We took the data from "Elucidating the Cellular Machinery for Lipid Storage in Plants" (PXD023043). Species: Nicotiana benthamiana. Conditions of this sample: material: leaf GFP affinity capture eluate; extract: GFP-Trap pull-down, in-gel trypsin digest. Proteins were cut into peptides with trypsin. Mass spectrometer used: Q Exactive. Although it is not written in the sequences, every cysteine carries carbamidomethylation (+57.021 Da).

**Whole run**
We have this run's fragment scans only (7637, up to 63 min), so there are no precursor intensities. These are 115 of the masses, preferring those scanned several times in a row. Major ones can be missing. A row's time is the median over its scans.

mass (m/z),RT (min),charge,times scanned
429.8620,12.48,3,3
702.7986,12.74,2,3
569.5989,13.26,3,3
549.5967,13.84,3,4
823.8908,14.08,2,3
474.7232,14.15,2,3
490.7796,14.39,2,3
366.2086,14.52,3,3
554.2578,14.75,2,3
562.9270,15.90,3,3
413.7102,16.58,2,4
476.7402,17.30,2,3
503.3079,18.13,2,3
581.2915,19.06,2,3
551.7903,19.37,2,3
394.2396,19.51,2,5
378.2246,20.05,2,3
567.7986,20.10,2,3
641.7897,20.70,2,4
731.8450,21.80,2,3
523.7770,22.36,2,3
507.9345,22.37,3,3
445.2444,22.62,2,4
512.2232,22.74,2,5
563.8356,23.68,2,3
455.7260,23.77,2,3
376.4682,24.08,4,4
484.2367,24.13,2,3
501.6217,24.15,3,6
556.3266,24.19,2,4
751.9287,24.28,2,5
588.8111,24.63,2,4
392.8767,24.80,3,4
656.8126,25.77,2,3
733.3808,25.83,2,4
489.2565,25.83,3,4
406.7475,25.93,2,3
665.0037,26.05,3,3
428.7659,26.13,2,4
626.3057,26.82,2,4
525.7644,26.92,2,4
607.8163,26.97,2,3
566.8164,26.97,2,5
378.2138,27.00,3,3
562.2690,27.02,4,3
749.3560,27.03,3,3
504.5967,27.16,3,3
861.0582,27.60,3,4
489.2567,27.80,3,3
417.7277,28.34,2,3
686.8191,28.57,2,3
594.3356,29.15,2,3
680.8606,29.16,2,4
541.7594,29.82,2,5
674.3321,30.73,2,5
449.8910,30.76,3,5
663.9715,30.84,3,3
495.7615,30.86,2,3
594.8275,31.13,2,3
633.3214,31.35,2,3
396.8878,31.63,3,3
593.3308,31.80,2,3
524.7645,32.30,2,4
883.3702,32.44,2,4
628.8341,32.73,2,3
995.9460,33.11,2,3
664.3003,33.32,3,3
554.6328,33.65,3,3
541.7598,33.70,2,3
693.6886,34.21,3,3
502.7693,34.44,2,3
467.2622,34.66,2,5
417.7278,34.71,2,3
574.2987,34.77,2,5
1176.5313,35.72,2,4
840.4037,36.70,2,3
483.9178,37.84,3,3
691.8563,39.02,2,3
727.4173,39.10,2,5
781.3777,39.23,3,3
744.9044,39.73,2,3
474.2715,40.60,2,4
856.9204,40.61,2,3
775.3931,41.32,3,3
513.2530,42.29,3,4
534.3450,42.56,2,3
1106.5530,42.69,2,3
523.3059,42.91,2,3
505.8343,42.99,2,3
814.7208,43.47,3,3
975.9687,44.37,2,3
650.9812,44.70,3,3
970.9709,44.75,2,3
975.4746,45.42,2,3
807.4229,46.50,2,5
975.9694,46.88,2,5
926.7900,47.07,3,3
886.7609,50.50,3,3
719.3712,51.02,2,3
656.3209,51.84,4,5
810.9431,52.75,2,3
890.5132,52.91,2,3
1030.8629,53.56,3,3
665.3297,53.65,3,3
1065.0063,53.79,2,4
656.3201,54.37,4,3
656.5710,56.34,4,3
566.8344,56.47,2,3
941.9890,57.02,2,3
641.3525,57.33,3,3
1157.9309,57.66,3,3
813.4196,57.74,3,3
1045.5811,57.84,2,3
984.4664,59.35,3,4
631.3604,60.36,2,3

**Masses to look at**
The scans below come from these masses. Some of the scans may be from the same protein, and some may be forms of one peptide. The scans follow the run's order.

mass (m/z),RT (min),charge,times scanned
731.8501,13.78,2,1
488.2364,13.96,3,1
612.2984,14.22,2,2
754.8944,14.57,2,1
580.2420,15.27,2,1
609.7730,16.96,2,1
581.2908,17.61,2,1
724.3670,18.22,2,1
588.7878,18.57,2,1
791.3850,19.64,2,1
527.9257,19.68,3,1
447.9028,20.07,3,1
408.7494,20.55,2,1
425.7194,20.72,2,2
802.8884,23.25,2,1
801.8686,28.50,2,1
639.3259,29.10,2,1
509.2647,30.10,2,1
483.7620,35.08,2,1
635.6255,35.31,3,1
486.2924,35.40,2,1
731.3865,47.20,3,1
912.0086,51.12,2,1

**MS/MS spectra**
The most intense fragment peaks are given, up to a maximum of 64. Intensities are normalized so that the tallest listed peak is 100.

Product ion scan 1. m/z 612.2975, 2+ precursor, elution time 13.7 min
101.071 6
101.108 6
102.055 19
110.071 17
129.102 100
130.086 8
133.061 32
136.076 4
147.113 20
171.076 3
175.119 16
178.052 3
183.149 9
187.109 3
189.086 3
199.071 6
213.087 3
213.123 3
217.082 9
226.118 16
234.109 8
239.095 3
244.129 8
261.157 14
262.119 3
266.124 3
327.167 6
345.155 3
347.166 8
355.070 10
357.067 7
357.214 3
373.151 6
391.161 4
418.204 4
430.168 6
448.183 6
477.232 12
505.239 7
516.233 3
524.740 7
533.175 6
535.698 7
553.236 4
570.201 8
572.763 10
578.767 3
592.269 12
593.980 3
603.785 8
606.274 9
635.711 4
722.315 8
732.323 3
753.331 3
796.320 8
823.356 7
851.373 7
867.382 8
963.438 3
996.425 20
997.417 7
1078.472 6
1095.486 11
Proposed peptides:
#1 KVENFESENK: secure
From: Synaptonemal complex protein ZIP1-like (LOC104233357, A0A1U7XDL9, Nicotiana sylvestris)
Peak assignments: 101.11 a1+, 102.06 imm(E), 129.10 y1-H2O+, 130.09 y1-NH3+, 147.11 y1+, 244.13 y2-NH3+, 261.16 y2+, 357.21 b3+, 373.15 int(ENF-H2O), 391.16 int(ENF), 477.23 y4+, 603.79 parent-NH3++, 606.27 y5+, 753.33 y6+, 867.38 y7+, 963.44 b8+, 996.43 y8+, 1078.47 y9-NH3+, 1095.49 y9+

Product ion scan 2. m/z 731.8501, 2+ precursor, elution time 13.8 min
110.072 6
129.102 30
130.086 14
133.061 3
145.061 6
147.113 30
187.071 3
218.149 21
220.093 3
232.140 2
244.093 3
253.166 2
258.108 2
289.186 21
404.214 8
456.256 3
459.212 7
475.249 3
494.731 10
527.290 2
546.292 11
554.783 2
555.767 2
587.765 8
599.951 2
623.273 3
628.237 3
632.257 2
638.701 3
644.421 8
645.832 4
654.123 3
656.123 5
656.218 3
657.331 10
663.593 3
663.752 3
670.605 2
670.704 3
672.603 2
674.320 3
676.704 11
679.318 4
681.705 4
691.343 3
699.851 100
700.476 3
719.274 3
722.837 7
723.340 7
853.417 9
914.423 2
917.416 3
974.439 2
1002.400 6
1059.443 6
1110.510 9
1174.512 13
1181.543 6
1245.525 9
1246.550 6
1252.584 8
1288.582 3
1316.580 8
Proposed peptides:
#1 LRGEAM[+15.9949]QDAADAAK: secure
From: Malonyl-CoA-acyl carrier protein transacylase, mitochondrial (LOC104248364, A0A1U7YIG7, Nicotiana sylvestris)
Peak assignments: 129.10 y1-H2O+, 130.09 y1-NH3+, 147.11 y1+, 218.15 y2+, 253.17 b2-NH3+, 258.11 int(GEA), 289.19 y3+, 404.21 y4+, 456.26 b4+, 459.21 b8++, 475.25 y5+, 494.73 b9++, 527.29 b5+, 546.29 y6+, 587.77 b11++, 623.27 b12++, 674.32 b6+, 699.85 parent-CH4SO++, 722.84 parent-H2O++, 723.34 parent-NH3++, 853.42 b8-CH4SO+, 917.42 b8+, 1110.51 b11-CH4SO+, 1174.51 b11+, 1252.58 b13-CH4SO+, 1316.58 b13+

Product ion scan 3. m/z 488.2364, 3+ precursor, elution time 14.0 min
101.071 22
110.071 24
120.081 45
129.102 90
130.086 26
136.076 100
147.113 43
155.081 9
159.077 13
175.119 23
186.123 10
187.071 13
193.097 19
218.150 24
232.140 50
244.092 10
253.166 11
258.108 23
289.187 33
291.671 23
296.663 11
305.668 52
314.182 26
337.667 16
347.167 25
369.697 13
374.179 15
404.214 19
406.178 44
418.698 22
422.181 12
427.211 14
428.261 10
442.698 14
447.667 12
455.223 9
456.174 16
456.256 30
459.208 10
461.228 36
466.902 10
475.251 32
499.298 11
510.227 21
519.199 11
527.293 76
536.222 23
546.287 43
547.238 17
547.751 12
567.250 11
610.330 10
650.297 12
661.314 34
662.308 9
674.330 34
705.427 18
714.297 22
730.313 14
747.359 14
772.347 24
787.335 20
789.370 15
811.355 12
The same neutral mass as scan 2, at another charge and at about the same time. Shared peaks include that scan's b6+, b8++, y1+, y2+, y3+, y4+, y5+ and y6+.
Proposed peptides:
#1 LRGEAM[+15.9949]QDAADAAK: secure
From: Malonyl-CoA-acyl carrier protein transacylase, mitochondrial (LOC104248364, A0A1U7YIG7, Nicotiana sylvestris)
Peak assignments: 101.07 imm(Q), 129.10 y1-H2O+, 130.09 y1-NH3+, 147.11 y1+, 218.15 y2+, 253.17 b2-NH3+, 258.11 int(GEA), 289.19 y3+, 337.67 b6++, 404.21 y4+, 428.26 a4+, 456.26 b4+, 459.21 b8++, 466.90 parent-CH4SO+++, 475.25 y5+, 499.30 a5+, 527.29 b5+, 546.29 y6+, 610.33 b6-CH4SO+, 661.31 y7+, 674.33 b6+, 772.35 y8-NH3+, 789.37 y8+

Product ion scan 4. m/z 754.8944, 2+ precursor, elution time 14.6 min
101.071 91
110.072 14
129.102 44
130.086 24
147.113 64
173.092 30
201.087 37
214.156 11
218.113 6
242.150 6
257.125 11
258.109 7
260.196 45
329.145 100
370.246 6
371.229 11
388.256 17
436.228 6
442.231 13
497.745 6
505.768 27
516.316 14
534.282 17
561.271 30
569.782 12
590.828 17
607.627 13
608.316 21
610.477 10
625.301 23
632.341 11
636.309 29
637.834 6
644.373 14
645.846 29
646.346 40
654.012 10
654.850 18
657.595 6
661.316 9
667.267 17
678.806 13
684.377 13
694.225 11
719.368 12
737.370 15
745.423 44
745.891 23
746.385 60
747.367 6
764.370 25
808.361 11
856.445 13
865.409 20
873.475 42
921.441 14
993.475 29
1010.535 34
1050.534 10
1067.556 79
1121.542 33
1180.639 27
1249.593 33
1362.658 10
Proposed peptides:
#1 AEQLGHQTQQQIK: favoured
Peak assignments: 101.07 imm(Q), 110.07 imm(H), 129.10 y1-H2O+, 130.09 y1-NH3+, 147.11 y1+, 173.09 a2+, 201.09 b2+, 214.16 int(QL-CO), 242.15 int(QL), 257.13 int(QQ), 258.11 int(EQ), 260.20 y2+, 329.15 b3+, 370.25 y3-H2O+, 371.23 y3-NH3+, 388.26 y3+, 436.23 int(QLGH), 442.23 b4+, 505.77 y8++, 516.32 y4+, 534.28 y9++, 561.27 b10++, 590.83 y10++, 608.32 a6+, 625.30 b11++, 636.31 b6+, 644.37 y5+, 645.85 y11-H2O++, 646.35 y11-NH3++, 654.85 y11++, 719.37 y12++, 745.42 y6+, 745.89 parent-H2O++, 746.39 parent-NH3++, 764.37 b7+, 856.45 y7-NH3+, 865.41 b8+, 873.48 y7+, 993.48 b9+, 1010.54 y8+, 1050.53 y9-NH3+, 1067.56 y9+, 1121.54 b10+, 1180.64 y10+, 1249.59 b11+, 1362.66 b12+

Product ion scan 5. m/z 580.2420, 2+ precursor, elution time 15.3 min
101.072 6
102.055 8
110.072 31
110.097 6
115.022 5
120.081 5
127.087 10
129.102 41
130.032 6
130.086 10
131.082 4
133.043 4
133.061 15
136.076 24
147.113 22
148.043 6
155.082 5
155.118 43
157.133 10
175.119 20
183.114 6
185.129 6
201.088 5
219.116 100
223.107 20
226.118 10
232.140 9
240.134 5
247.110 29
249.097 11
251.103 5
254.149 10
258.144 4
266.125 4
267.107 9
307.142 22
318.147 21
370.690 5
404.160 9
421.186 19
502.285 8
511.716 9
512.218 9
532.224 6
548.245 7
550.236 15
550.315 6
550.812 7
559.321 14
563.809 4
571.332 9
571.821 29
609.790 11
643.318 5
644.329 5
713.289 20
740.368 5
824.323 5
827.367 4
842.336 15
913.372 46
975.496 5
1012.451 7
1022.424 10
Proposed peptides:
#1 M[+15.9949]VAEYENCK: secure
From: RuBisCO large subunit-binding protein subunit beta, chloroplastic-like (LOC104240245, A0A1U7XUK7, Nicotiana sylvestris)
Peak assignments: 102.06 imm(E), 129.10 y1-H2O+, 130.09 y1-NH3+, 133.04 imm(C(cam)), 136.08 imm(Y), 147.11 y1+, 183.11 b2-CH4SO+, 201.09 int(AE), 219.12 a2+, 247.11 b2+, 254.15 b3-CH4SO+, 267.11 y4-NH3++, 307.14 y2+, 318.15 b3+, 404.16 y3-NH3+, 421.19 y3+, 532.22 y4-H2O+, 548.25 parent-CH4SO++, 550.24 y4+, 713.29 y5+, 824.32 y6-H2O+, 842.34 y6+, 913.37 y7+, 1012.45 y8+

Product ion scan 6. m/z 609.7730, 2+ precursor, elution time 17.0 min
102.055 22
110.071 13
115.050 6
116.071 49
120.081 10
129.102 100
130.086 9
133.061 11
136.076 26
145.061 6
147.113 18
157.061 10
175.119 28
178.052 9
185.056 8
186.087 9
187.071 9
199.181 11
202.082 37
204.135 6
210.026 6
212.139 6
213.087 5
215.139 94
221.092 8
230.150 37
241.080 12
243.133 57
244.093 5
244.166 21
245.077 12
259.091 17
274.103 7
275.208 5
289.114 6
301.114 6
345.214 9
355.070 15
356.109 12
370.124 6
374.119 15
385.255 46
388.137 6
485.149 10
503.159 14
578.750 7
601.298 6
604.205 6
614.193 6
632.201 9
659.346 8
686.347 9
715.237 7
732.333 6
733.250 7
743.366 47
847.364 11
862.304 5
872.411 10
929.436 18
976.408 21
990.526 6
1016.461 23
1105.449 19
Proposed peptides:
#1 IEEDEEETKP: secure
From: Proliferating cell nuclear antigen (PCNA, O82797, Nicotiana tabacum)
Peak assignments: 102.06 imm(E), 116.07 y1+, 215.14 a2+, 243.13 b2+, 244.17 y2+, 345.21 y3+, 356.11 int(EED-H2O), 370.12 int(EEE-H2O), 374.12 int(EED), 388.14 int(EEE), 503.16 int(EEDE), 732.33 y6+, 847.36 y7+, 976.41 y8+, 1105.45 y9+
Further peaks fit a co-eluting peptide: SNSGEGGEDPIR (2+, m/z 609.27): 175.12 y1+, 202.08 b2+, 289.11 b3+, 385.26 y3+, 686.35 y6+, 743.37 y7+, 872.41 y8+, 929.44 y9+, 1016.46 y10+

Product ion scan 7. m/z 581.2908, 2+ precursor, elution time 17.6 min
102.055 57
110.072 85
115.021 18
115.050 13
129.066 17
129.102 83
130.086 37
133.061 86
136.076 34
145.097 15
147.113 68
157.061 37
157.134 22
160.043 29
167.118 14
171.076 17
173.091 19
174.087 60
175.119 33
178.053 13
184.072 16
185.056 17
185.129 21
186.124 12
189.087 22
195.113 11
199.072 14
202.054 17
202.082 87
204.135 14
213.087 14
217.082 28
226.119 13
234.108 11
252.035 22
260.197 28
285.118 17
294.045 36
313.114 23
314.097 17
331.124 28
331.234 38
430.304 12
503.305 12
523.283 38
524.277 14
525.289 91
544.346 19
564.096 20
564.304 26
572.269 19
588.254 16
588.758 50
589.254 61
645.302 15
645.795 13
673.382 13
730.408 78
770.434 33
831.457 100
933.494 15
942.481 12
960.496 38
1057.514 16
Proposed peptides:
#1 NSETGENVAIK: secure
From: non-specific serine/threonine protein kinase (LOC104223278, A0A1U7VZ00, Nicotiana sylvestris)
Peak assignments: 102.06 imm(E), 129.10 y1-H2O+, 130.09 y1-NH3+, 147.11 y1+, 174.09 a2+, 184.07 b2-H2O+, 185.06 b2-NH3+, 202.08 b2+, 260.20 y2+, 313.11 b3-H2O+, 314.10 b3-NH3+, 331.12 b3+, 331.23 y3+, 430.30 y4+, 524.28 y10++, 544.35 y5+, 673.38 y6+, 730.41 y7+, 831.46 y8+, 942.48 y9-H2O+, 960.50 y9+

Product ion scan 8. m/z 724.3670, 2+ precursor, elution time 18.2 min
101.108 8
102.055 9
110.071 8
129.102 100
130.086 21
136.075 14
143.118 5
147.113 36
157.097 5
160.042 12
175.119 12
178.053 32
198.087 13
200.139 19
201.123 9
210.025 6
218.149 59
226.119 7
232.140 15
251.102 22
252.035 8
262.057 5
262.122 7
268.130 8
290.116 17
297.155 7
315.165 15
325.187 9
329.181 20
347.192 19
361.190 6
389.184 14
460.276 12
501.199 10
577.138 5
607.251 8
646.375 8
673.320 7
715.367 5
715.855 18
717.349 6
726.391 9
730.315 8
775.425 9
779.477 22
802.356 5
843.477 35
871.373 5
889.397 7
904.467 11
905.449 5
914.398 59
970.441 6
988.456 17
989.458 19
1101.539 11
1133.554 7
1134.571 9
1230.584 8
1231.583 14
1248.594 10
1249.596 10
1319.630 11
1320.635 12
Proposed peptides:
#1 KADTQEESVIEAK: secure
From: Thioredoxin reductase (LOC104218345, A0A1U7VL85, Nicotiana sylvestris)
Peak assignments: 101.11 a1+, 102.06 imm(E), 129.10 y1-H2O+, 130.09 y1-NH3+, 147.11 y1+, 200.14 b2+, 201.12 y2-NH3+, 218.15 y2+, 297.16 b3-H2O+, 315.17 b3+, 329.18 y3-H2O+, 347.19 y3+, 460.28 y4+, 646.38 y6+, 673.32 b6+, 715.37 parent-H2O++, 715.86 parent-NH3++, 775.43 y7+, 802.36 b7+, 871.37 b8-H2O+, 904.47 y8+, 970.44 b9-H2O+, 988.46 b9+, 989.46 b9+ isotope, 1101.54 b10+, 1230.58 b11+, 1248.59 y11+, 1249.60 y11+ isotope, 1319.63 y12+, 1320.64 y12+ isotope

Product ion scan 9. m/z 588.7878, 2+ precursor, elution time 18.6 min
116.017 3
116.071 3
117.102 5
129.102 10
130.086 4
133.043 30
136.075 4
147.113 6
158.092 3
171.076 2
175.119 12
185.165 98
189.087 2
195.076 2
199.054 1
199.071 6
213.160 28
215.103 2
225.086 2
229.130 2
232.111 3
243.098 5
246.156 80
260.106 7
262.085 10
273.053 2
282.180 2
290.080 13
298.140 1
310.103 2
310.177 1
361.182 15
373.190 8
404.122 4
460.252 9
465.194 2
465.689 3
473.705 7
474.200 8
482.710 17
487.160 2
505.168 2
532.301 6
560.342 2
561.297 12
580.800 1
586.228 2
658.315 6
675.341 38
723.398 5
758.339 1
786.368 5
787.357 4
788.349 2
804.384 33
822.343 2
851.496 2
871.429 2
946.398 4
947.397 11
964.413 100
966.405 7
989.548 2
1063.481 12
Proposed peptides:
#1 IVCENTVDAR: secure
From: V-type proton ATPase subunit E-like (LOC104228646, A0A1U7WHK4, Nicotiana sylvestris)
Peak assignments: 133.04 imm(C(cam)), 158.09 y1-NH3+, 175.12 y1+, 185.17 a2+, 213.16 b2+, 215.10 int(VD), 229.13 y2-NH3+, 232.11 int(VC-CO), 246.16 y2+, 260.11 int(VC), 262.09 int(CE-CO), 290.08 int(CE), 361.18 y3+, 373.19 b3+, 404.12 int(CEN), 460.25 y4+, 473.71 y8-H2O++, 474.20 y8-NH3++, 482.71 y8++, 505.17 int(CENT), 561.30 y5+, 658.32 y6-NH3+, 675.34 y6+, 786.37 y7-H2O+, 787.36 y7-NH3+, 804.38 y7+, 946.40 y8-H2O+, 964.41 y8+, 1063.48 y9+

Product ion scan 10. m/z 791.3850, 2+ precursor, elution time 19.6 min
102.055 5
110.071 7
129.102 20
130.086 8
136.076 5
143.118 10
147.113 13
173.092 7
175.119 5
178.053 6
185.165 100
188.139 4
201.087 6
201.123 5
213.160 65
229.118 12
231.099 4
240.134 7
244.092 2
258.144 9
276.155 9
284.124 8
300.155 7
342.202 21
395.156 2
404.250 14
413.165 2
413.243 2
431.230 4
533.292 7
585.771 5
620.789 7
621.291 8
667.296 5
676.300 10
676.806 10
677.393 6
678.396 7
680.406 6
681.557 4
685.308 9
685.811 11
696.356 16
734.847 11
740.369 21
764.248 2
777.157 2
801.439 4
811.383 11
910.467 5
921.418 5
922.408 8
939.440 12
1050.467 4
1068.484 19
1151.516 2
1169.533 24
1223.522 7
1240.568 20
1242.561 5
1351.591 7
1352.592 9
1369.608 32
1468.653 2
Proposed peptides:
#1 IVEATEQDYEKEK: secure
From: RuBisCO large subunit-binding protein subunit beta, chloroplastic-like (LOC104240245, A0A1U7XUK7, Nicotiana sylvestris)
Peak assignments: 102.06 imm(E), 129.10 y1-H2O+, 130.09 y1-NH3+, 136.08 imm(Y), 147.11 y1+, 173.09 int(AT), 185.17 a2+, 201.09 int(EA), 201.12 int(VE-CO), 213.16 b2+, 229.12 int(VE), 231.10 int(TE), 244.09 int(QD), 258.14 y2-H2O+, 276.16 y2+, 300.16 int(VEA), 342.20 b3+, 404.25 y3+, 413.24 b4+, 533.29 y4+, 620.79 y10++, 621.29 y10++ isotope, 676.30 y11-H2O++, 676.81 y11-H2O++ isotope, 685.31 y11++, 685.81 y11++ isotope, 696.36 y5+, 734.85 y12++, 811.38 y6+, 922.41 y7-NH3+, 939.44 y7+, 1050.47 y8-H2O+, 1068.48 y8+, 1151.52 y9-H2O+, 1169.53 y9+, 1240.57 y10+, 1351.59 y11-H2O+, 1352.59 y11-NH3+, 1369.61 y11+

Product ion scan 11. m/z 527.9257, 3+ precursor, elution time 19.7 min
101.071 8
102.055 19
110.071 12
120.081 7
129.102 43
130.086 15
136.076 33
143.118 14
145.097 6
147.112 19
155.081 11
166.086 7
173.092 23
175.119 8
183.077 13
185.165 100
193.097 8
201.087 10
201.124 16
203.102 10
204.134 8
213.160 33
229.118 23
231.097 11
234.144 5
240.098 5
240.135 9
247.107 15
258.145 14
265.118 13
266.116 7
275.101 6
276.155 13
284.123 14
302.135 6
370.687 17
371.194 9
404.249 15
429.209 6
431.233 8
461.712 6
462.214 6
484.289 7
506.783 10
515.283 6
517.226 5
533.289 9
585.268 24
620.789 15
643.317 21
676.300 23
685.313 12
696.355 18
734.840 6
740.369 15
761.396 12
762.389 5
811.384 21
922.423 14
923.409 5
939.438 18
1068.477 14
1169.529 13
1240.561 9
The same neutral mass as scan 10, at another charge and at about the same time. Recurring here: that scan's y6+, y7+, y8+, y9+, y10+, y10++, y11++ and y12++.
Proposed peptides:
#1 IVEATEQDYEKEK: secure
From: RuBisCO large subunit-binding protein subunit beta, chloroplastic-like (LOC104240245, A0A1U7XUK7, Nicotiana sylvestris)
Peak assignments: 101.07 imm(Q), 102.06 imm(E), 129.10 y1-H2O+, 130.09 y1-NH3+, 136.08 imm(Y), 145.10 int(AT-CO), 147.11 y1+, 155.08 int(AT-H2O), 173.09 int(AT), 183.08 int(EA-H2O), 185.17 a2+, 201.09 int(EA), 201.12 int(VE-CO), 203.10 int(TE-CO), 213.16 b2+, 229.12 int(VE), 231.10 int(TE), 258.15 y2-H2O+, 276.16 y2+, 284.12 int(EAT-H2O), 302.14 int(EAT), 404.25 y3+, 461.71 y7-NH3++, 462.21 y7-NH3++ isotope, 515.28 y4-H2O+, 533.29 y4+, 585.27 y9++, 620.79 y10++, 676.30 y11-H2O++, 685.31 y11++, 696.36 y5+, 734.84 y12++, 811.38 y6+, 922.42 y7-NH3+, 939.44 y7+, 1068.48 y8+, 1169.53 y9+, 1240.56 y10+

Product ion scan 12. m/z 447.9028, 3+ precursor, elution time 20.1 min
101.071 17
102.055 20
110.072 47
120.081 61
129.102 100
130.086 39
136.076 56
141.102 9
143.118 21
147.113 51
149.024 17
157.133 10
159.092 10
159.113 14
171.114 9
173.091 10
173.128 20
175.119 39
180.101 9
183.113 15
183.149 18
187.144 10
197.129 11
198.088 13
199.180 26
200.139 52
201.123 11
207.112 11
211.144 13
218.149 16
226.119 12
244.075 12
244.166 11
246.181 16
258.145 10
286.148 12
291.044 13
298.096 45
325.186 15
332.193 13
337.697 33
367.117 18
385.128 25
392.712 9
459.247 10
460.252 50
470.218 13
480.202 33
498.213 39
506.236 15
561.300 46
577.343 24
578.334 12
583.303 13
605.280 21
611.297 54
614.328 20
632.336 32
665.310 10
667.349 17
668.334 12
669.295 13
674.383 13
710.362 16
Proposed peptides:
#1 CHSLIVATGANAK: secure
From: Thioredoxin reductase (LOC104218345, A0A1U7VL85, Nicotiana sylvestris)
Peak assignments: 110.07 imm(H), 129.10 y1-H2O+, 130.09 y1-NH3+, 147.11 y1+, 200.14 y2-H2O+, 201.12 y2-NH3+, 218.15 y2+, 298.10 b2+, 332.19 y3+, 367.12 b3-H2O+, 385.13 b3+, 460.25 y5+, 470.22 a4+, 480.20 b4-H2O+, 498.21 b4+, 561.30 y6+, 583.30 a5+, 611.30 b5+, 614.33 y7-H2O+, 632.34 y7+, 710.36 b6+

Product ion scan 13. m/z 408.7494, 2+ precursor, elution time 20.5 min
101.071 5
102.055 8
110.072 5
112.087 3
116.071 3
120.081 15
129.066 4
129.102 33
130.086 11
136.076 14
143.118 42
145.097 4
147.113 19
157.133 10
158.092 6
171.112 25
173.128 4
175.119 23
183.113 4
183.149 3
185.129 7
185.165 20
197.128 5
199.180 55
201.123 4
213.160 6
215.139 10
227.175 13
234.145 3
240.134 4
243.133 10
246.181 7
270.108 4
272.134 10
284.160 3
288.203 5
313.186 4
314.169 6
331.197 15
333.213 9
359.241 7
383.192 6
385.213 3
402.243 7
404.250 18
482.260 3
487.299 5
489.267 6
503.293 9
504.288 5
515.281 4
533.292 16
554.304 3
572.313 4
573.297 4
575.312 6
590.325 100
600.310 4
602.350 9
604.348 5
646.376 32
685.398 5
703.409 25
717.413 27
Proposed peptides: no peptide assigned

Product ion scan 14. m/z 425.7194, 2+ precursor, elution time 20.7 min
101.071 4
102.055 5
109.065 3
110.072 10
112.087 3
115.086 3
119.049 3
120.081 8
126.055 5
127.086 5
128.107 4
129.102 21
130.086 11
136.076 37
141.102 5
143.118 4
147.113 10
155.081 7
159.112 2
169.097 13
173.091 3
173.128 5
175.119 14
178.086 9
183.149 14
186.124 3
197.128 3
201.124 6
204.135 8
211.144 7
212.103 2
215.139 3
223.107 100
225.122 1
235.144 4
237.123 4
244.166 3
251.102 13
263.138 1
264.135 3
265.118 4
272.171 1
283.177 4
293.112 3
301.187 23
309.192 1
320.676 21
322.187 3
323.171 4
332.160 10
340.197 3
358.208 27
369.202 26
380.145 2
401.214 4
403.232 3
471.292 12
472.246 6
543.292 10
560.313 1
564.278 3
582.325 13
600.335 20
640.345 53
Proposed peptides:
#1 SYELGPGK: secure
From: Malonyl-CoA-acyl carrier protein transacylase, mitochondrial (LOC104248364, A0A1U7YIG7, Nicotiana sylvestris)
Peak assignments: 102.06 imm(E), 127.09 int(GP-CO), 129.10 y1-H2O+, 130.09 y1-NH3+, 136.08 imm(Y), 147.11 y1+, 155.08 int(GP), 186.12 y2-H2O+, 204.14 y2+, 212.10 int(GPG), 223.11 a2+, 251.10 b2+, 265.12 int(YE-CO), 283.18 y3-H2O+, 293.11 int(YE), 301.19 y3+, 340.20 y4-H2O+, 358.21 y4+, 380.15 b3+, 471.29 y5+, 582.33 y6-H2O+, 600.34 y6+

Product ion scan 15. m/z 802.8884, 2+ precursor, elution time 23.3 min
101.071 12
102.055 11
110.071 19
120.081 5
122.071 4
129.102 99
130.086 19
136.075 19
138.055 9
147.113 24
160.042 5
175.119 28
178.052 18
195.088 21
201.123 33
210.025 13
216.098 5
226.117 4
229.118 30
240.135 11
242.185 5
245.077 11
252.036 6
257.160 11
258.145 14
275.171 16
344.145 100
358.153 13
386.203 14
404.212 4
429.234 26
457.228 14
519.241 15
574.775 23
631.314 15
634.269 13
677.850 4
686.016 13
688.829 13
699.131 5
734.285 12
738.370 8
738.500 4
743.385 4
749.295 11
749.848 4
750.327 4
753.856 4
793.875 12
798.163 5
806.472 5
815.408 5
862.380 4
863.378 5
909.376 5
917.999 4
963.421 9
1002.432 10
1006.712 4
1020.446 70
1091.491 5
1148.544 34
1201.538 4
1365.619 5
Proposed peptides:
#1 VEDIKGTLDDDEQK: secure
From: RuBisCO large subunit-binding protein subunit beta, chloroplastic-like (LOC104240245, A0A1U7XUK7, Nicotiana sylvestris)
Peak assignments: 101.07 imm(Q), 102.06 imm(E), 129.10 y1-H2O+, 130.09 y1-NH3+, 147.11 y1+, 201.12 a2+, 229.12 b2+, 242.19 int(IK), 245.08 int(ED), 257.16 y2-H2O+, 258.15 y2-NH3+, 275.17 y2+, 344.15 b3+, 386.20 y3-H2O+, 404.21 y3+, 429.23 a4+, 457.23 b4+, 519.24 y4+, 574.78 y10++, 631.31 y11++, 634.27 y5+, 688.83 y12++, 743.39 b7+, 749.30 y6+, 793.88 parent-H2O++, 862.38 y7+, 963.42 y8+, 1002.43 y9-H2O+, 1020.45 y9+, 1148.54 y10+, 1201.54 b11+

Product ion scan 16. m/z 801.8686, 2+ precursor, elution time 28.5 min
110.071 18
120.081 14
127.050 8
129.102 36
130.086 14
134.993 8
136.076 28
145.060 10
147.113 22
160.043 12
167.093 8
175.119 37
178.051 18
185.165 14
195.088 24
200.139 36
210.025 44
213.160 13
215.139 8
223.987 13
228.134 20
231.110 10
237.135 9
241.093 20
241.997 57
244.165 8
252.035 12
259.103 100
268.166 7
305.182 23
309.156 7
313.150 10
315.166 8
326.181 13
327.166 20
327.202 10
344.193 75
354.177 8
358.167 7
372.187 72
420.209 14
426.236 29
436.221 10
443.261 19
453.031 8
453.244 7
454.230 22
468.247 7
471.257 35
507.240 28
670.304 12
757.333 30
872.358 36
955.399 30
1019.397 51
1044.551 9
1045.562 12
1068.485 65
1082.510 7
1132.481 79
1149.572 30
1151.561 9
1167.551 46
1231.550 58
Proposed peptides:
#1 GSNIVIM[+15.9949]DSYSDSAK: secure
From: Calcium-sensing receptor (NbCAS, K7ZLE1, Nicotiana benthamiana)
Peak assignments: 127.05 b2-H2O+, 129.10 y1-H2O+, 130.09 y1-NH3+, 136.08 imm(Y), 145.06 b2+, 147.11 y1+, 185.17 int(IV-CO), 200.14 y2-H2O+, 213.16 int(IV), 228.13 int(NI), 231.11 a3+, 241.09 b3-H2O+, 259.10 b3+, 305.18 y3+, 315.17 int(SNI), 327.20 int(NIV), 344.19 a4+, 354.18 b4-H2O+, 372.19 b4+, 420.21 y4+, 443.26 a5+, 453.24 b5-H2O+, 454.23 b5-NH3+, 471.26 b5+, 507.24 y5+, 670.30 y6+, 757.33 y7+, 872.36 y8+, 955.40 y9-CH4SO+, 1019.40 y9+, 1068.49 y10-CH4SO+, 1132.48 y10+, 1167.55 y11-CH4SO+, 1231.55 y11+

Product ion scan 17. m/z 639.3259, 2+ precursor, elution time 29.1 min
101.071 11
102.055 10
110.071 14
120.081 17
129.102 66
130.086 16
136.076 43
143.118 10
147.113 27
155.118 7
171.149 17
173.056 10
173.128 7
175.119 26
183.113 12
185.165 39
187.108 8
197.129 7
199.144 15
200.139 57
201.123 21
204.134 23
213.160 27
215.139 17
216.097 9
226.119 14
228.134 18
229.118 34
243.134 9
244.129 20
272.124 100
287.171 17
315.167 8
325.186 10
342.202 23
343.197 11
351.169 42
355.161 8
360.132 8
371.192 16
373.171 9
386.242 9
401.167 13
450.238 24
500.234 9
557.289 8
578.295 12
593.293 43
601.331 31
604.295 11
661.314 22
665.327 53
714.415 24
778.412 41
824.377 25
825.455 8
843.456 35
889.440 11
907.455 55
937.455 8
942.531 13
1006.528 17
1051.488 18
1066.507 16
Proposed peptides:
#1 GDVVELSQVM[+15.9949]GK: secure
From: Fruit protein pKIWI502 (LOC104229399, A0A1U7WSR1, Nicotiana sylvestris)
Peak assignments: 101.07 imm(Q), 102.06 imm(E), 129.10 y1-H2O+, 130.09 y1-NH3+, 147.11 y1+, 173.06 b2+, 187.11 y2-NH3+, 204.13 y2+, 244.13 a3+, 272.12 b3+, 287.17 y3-CH4SO+, 315.17 int(SQV), 342.20 int(VEL), 343.20 a4+, 351.17 y3+, 371.19 b4+, 386.24 y4-CH4SO+, 450.24 y4+, 500.23 b5+, 578.30 y5+, 601.33 y6-CH4SO+, 665.33 y6+, 714.42 y7-CH4SO+, 778.41 y7+, 843.46 y8-CH4SO+, 889.44 y8-H2O+, 907.46 y8+, 1006.53 y9+

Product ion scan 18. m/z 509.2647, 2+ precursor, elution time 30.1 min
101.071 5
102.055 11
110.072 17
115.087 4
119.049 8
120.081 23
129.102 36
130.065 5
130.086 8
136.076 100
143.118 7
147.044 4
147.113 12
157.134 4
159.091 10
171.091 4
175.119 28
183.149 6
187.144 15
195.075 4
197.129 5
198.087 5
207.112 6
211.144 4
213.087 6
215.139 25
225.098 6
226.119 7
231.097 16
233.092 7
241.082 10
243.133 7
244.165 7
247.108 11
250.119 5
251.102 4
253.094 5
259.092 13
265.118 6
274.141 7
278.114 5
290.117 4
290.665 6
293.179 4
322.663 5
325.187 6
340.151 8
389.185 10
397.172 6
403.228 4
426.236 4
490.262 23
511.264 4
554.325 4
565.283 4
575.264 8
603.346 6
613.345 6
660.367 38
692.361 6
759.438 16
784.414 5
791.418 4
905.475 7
Proposed peptides:
#1 EEVGLSLDR: secure
From: RuBisCO large subunit-binding protein subunit beta, chloroplastic-like (LOC104240245, A0A1U7XUK7, Nicotiana sylvestris)
Peak assignments: 102.06 a1+, 175.12 y1+, 231.10 a2+, 241.08 b2-H2O+, 259.09 b2+, 340.15 b3-H2O+, 397.17 b4-H2O+, 403.23 y3+, 490.26 y4+, 603.35 y5+, 660.37 y6+, 759.44 y7+

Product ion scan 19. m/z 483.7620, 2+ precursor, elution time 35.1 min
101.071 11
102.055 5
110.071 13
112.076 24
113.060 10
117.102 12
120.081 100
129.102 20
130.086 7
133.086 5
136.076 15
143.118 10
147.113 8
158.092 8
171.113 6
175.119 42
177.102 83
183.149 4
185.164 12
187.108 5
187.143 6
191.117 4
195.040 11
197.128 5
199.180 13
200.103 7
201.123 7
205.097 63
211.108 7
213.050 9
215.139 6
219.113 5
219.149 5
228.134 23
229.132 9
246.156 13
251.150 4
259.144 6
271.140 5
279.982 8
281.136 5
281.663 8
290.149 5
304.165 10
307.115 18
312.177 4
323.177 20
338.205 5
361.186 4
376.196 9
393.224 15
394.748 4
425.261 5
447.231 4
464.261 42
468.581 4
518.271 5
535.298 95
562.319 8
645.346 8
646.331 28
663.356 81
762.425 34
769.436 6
Proposed peptides:
#1 GFVQAAFAR: secure
From: Fruit protein pKIWI502 (LOC104229399, A0A1U7WSR1, Nicotiana sylvestris)
Peak assignments: 101.07 imm(Q), 120.08 imm(F), 158.09 y1-NH3+, 175.12 y1+, 177.10 a2+, 191.12 int(AF-CO), 200.10 int(QA), 205.10 b2+, 219.11 int(AF), 228.13 int(VQ), 229.13 y2-NH3+, 246.16 y2+, 271.14 int(QAA), 290.15 int(AAF), 304.17 b3+, 361.19 int(AAFA), 376.20 y3-NH3+, 393.22 y3+, 447.23 y4-NH3+, 464.26 y4+, 518.27 y5-NH3+, 535.30 y5+, 646.33 y6-NH3+, 663.36 y6+, 762.43 y7+

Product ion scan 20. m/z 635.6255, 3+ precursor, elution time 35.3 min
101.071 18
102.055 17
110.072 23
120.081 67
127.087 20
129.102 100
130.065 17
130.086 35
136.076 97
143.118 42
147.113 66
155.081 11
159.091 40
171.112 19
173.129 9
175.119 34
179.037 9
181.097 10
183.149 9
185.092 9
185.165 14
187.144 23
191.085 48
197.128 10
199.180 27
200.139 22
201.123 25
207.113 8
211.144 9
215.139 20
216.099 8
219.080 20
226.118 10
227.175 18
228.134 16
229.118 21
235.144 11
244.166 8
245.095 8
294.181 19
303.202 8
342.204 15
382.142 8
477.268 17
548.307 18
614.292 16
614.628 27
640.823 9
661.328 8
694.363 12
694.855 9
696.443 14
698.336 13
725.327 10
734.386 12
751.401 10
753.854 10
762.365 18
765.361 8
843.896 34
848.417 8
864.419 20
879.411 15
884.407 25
Proposed peptides:
#1 M[+15.9949]AYQDRFENWASSGVK: secure
From: Fruit protein pKIWI502 (LOC104229399, A0A1U7WSR1, Nicotiana sylvestris)
Peak assignments: 101.07 imm(Q), 102.06 imm(E), 120.08 imm(F), 129.10 y1-H2O+, 130.09 y1-NH3+, 136.08 imm(Y), 147.11 y1+, 155.08 b2-CH4SO+, 159.09 imm(W), 191.09 a2+, 219.08 b2+, 303.20 y3+, 382.14 b3+, 477.27 y5+, 548.31 y6+, 614.29 parent-CH4SO+++, 614.63 parent-CH4SO+++ isotope, 640.82 y11++, 698.34 y12++, 734.39 y7+, 753.85 y13-NH3++, 762.37 y13++, 843.90 y14++, 879.41 y15++

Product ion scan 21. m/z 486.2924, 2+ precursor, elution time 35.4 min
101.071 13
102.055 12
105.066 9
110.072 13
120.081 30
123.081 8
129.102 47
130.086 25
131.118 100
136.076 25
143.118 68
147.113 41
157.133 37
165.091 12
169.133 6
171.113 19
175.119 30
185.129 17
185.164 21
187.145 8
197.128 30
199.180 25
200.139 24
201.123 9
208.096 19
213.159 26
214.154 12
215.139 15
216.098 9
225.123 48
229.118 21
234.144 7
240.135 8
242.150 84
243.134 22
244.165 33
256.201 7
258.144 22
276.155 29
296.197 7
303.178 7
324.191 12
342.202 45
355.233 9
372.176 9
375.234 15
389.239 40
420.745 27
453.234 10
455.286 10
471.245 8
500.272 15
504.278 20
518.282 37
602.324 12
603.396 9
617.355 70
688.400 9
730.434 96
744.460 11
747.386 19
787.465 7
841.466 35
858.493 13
Proposed peptides:
#1 LQLVELEK: secure
From: V-type proton ATPase subunit E-like (LOC104228646, A0A1U7WHK4, Nicotiana sylvestris)
Peak assignments: 101.07 imm(Q), 102.06 imm(E), 129.10 y1-H2O+, 130.09 y1-NH3+, 147.11 y1+, 214.15 a2+, 225.12 b2-NH3+, 242.15 b2+, 258.14 y2-H2O+, 276.16 y2+, 324.19 int(LVE-H2O), 342.20 int(LVE), 355.23 b3+, 372.18 int(ELE), 389.24 y3+, 420.75 y7-H2O++, 455.29 int(LVEL), 471.25 int(VELE), 500.27 y4-H2O+, 518.28 y4+, 617.36 y5+, 730.43 y6+, 841.47 y7-NH3+, 858.49 y7+

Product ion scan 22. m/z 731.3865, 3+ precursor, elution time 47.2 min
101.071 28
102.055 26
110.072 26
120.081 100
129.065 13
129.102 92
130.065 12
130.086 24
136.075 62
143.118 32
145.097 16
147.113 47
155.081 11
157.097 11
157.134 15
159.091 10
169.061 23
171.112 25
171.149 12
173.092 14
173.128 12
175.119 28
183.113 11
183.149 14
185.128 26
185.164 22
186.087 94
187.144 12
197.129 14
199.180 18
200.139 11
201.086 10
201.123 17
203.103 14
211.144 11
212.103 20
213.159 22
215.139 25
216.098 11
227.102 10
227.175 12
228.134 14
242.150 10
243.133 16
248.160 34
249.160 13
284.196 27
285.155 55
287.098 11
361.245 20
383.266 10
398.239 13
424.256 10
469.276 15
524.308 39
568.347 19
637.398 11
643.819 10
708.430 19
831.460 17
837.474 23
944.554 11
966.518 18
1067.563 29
Proposed peptides:
#1 GQVLAVVGGGDTATEEAIYLTK: secure
From: Thioredoxin reductase (LOC104218345, A0A1U7VL85, Nicotiana sylvestris)
Peak assignments: 101.07 imm(Q), 102.06 imm(E), 129.10 y1-H2O+, 130.09 y1-NH3+, 136.08 imm(Y), 147.11 y1+, 169.06 b2-NH3+, 186.09 b2+, 248.16 y2+, 284.20 int(VLA), 285.16 b3+, 287.10 int(GGGD), 361.25 y3+, 383.27 int(VLAV), 398.24 b4+, 469.28 b5+, 524.31 y4+, 568.35 b6+, 637.40 y5+, 708.43 y6+, 837.47 y7+, 966.52 y8+, 1067.56 y9+

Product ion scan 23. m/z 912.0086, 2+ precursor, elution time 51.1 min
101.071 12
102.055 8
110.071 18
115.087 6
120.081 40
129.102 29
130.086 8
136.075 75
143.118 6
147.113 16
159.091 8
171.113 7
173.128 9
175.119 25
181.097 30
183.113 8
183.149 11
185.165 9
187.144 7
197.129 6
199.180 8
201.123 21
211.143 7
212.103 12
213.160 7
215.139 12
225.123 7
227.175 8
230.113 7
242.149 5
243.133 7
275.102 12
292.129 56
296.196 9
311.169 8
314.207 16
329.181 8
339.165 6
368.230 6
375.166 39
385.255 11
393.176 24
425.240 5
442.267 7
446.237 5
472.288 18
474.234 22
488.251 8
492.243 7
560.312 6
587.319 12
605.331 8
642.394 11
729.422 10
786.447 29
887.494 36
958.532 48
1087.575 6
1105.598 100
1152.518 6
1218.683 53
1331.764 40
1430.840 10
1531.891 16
Proposed peptides:
#1 YQTVLIFATGSGISPIR: secure
From: Fruit protein pKIWI502 (LOC104229399, A0A1U7WSR1, Nicotiana sylvestris)
Peak assignments: 101.07 imm(Q), 120.08 imm(F), 136.08 imm(Y), 143.12 int(GI-CO), 171.11 int(GI), 173.13 int(TV-CO), 175.12 y1+, 183.11 int(TV-H2O), 183.15 int(PI-CO), 185.17 int(VL-CO), 199.18 int(LI-CO), 201.12 int(TV), 211.14 int(PI), 212.10 int(QT-H2O), 213.16 int(VL), 227.18 int(LI), 230.11 int(QT), 275.10 b2-NH3+, 292.13 b2+, 296.20 int(TVL-H2O), 311.17 int(QTV-H2O), 314.21 int(TVL), 329.18 int(QTV), 368.23 y3-NH3+, 375.17 b3-H2O+, 385.26 y3+, 393.18 b3+, 442.27 int(QTVL), 472.29 y4+, 474.23 b4-H2O+, 492.24 b4+, 587.32 b5-H2O+, 605.33 b5+, 642.39 y6+, 729.42 y7+, 786.45 y8+, 887.49 y9+, 958.53 y10+, 1105.60 y11+, 1218.68 y12+, 1331.76 y13+, 1430.84 y14+, 1531.89 y15+

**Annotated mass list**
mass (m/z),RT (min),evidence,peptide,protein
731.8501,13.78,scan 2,LRGEAM[+15.9949]QDAADAAK,"Malonyl-CoA-acyl carrier protein transacylase, mitochondrial (A0A1U7YIG7)"
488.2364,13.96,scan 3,LRGEAM[+15.9949]QDAADAAK,"Malonyl-CoA-acyl carrier protein transacylase, mitochondrial (A0A1U7YIG7)"
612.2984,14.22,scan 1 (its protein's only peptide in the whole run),KVENFESENK,Synaptonemal complex protein ZIP1-like (A0A1U7XDL9) (rests on one peptide)
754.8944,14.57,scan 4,AEQLGHQTQQQIK (uncertain),-
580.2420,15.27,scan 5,M[+15.9949]VAEYENCK,"RuBisCO large subunit-binding protein subunit beta, chloroplastic-like (A0A1U7XUK7)"
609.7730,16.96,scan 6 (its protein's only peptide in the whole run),IEEDEEETKP,PCNA (rests on one peptide)
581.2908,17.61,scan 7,NSETGENVAIK,non-specific serine/threonine protein kinase (A0A1U7VZ00)
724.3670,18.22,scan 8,KADTQEESVIEAK,Thioredoxin reductase (A0A1U7VL85)
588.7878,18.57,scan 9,IVCENTVDAR,V-type proton ATPase subunit E-like (A0A1U7WHK4)
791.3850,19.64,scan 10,IVEATEQDYEKEK,"RuBisCO large subunit-binding protein subunit beta, chloroplastic-like (A0A1U7XUK7)"
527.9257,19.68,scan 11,IVEATEQDYEKEK,"RuBisCO large subunit-binding protein subunit beta, chloroplastic-like (A0A1U7XUK7)"
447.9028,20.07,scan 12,CHSLIVATGANAK,Thioredoxin reductase (A0A1U7VL85)
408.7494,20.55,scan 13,unlabelled,-
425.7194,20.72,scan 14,SYELGPGK,"Malonyl-CoA-acyl carrier protein transacylase, mitochondrial (A0A1U7YIG7)"
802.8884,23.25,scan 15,VEDIKGTLDDDEQK,"RuBisCO large subunit-binding protein subunit beta, chloroplastic-like (A0A1U7XUK7)"
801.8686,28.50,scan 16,GSNIVIM[+15.9949]DSYSDSAK,NbCAS
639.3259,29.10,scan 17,GDVVELSQVM[+15.9949]GK,Fruit protein pKIWI502 (A0A1U7WSR1)
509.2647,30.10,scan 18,EEVGLSLDR,"RuBisCO large subunit-binding protein subunit beta, chloroplastic-like (A0A1U7XUK7)"
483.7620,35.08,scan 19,GFVQAAFAR,Fruit protein pKIWI502 (A0A1U7WSR1)
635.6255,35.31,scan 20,M[+15.9949]AYQDRFENWASSGVK,Fruit protein pKIWI502 (A0A1U7WSR1)
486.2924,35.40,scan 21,LQLVELEK,V-type proton ATPase subunit E-like (A0A1U7WHK4)
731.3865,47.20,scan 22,GQVLAVVGGGDTATEEAIYLTK,Thioredoxin reductase (A0A1U7VL85)
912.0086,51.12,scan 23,YQTVLIFATGSGISPIR,Fruit protein pKIWI502 (A0A1U7WSR1)

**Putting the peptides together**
- Scans 2, 3 and 14: 2 peptides of Malonyl-CoA-acyl carrier protein transacylase, mitochondrial (LOC104248364, A0A1U7YIG7, Nicotiana sylvestris). These scans cover residues 217-230 and 377-384 of its 404 residues.
- Scans 5, 10, 11, 15 and 18: 4 peptides of RuBisCO large subunit-binding protein subunit beta, chloroplastic-like (LOC104240245, A0A1U7XUK7, Nicotiana sylvestris). These scans cover residues 270-278, 362-370, 411-423 and 485-498 of its 605 residues.
- Scans 8, 12 and 22: 3 peptides of Thioredoxin reductase (LOC104218345, A0A1U7VL85, Nicotiana sylvestris). These scans cover residues 208-220, 250-271 and 327-339 of its 550 residues.
- Scans 9 and 21: 2 peptides of V-type proton ATPase subunit E-like (LOC104228646, A0A1U7WHK4, Nicotiana sylvestris). These scans cover residues 41-48 and 198-207 of its 229 residues.
- Scans 17, 19, 20 and 23: 4 peptides of Fruit protein pKIWI502 (LOC104229399, A0A1U7WSR1, Nicotiana sylvestris). These scans cover residues 158-169, 182-198, 225-240 and 257-265 of its 307 residues.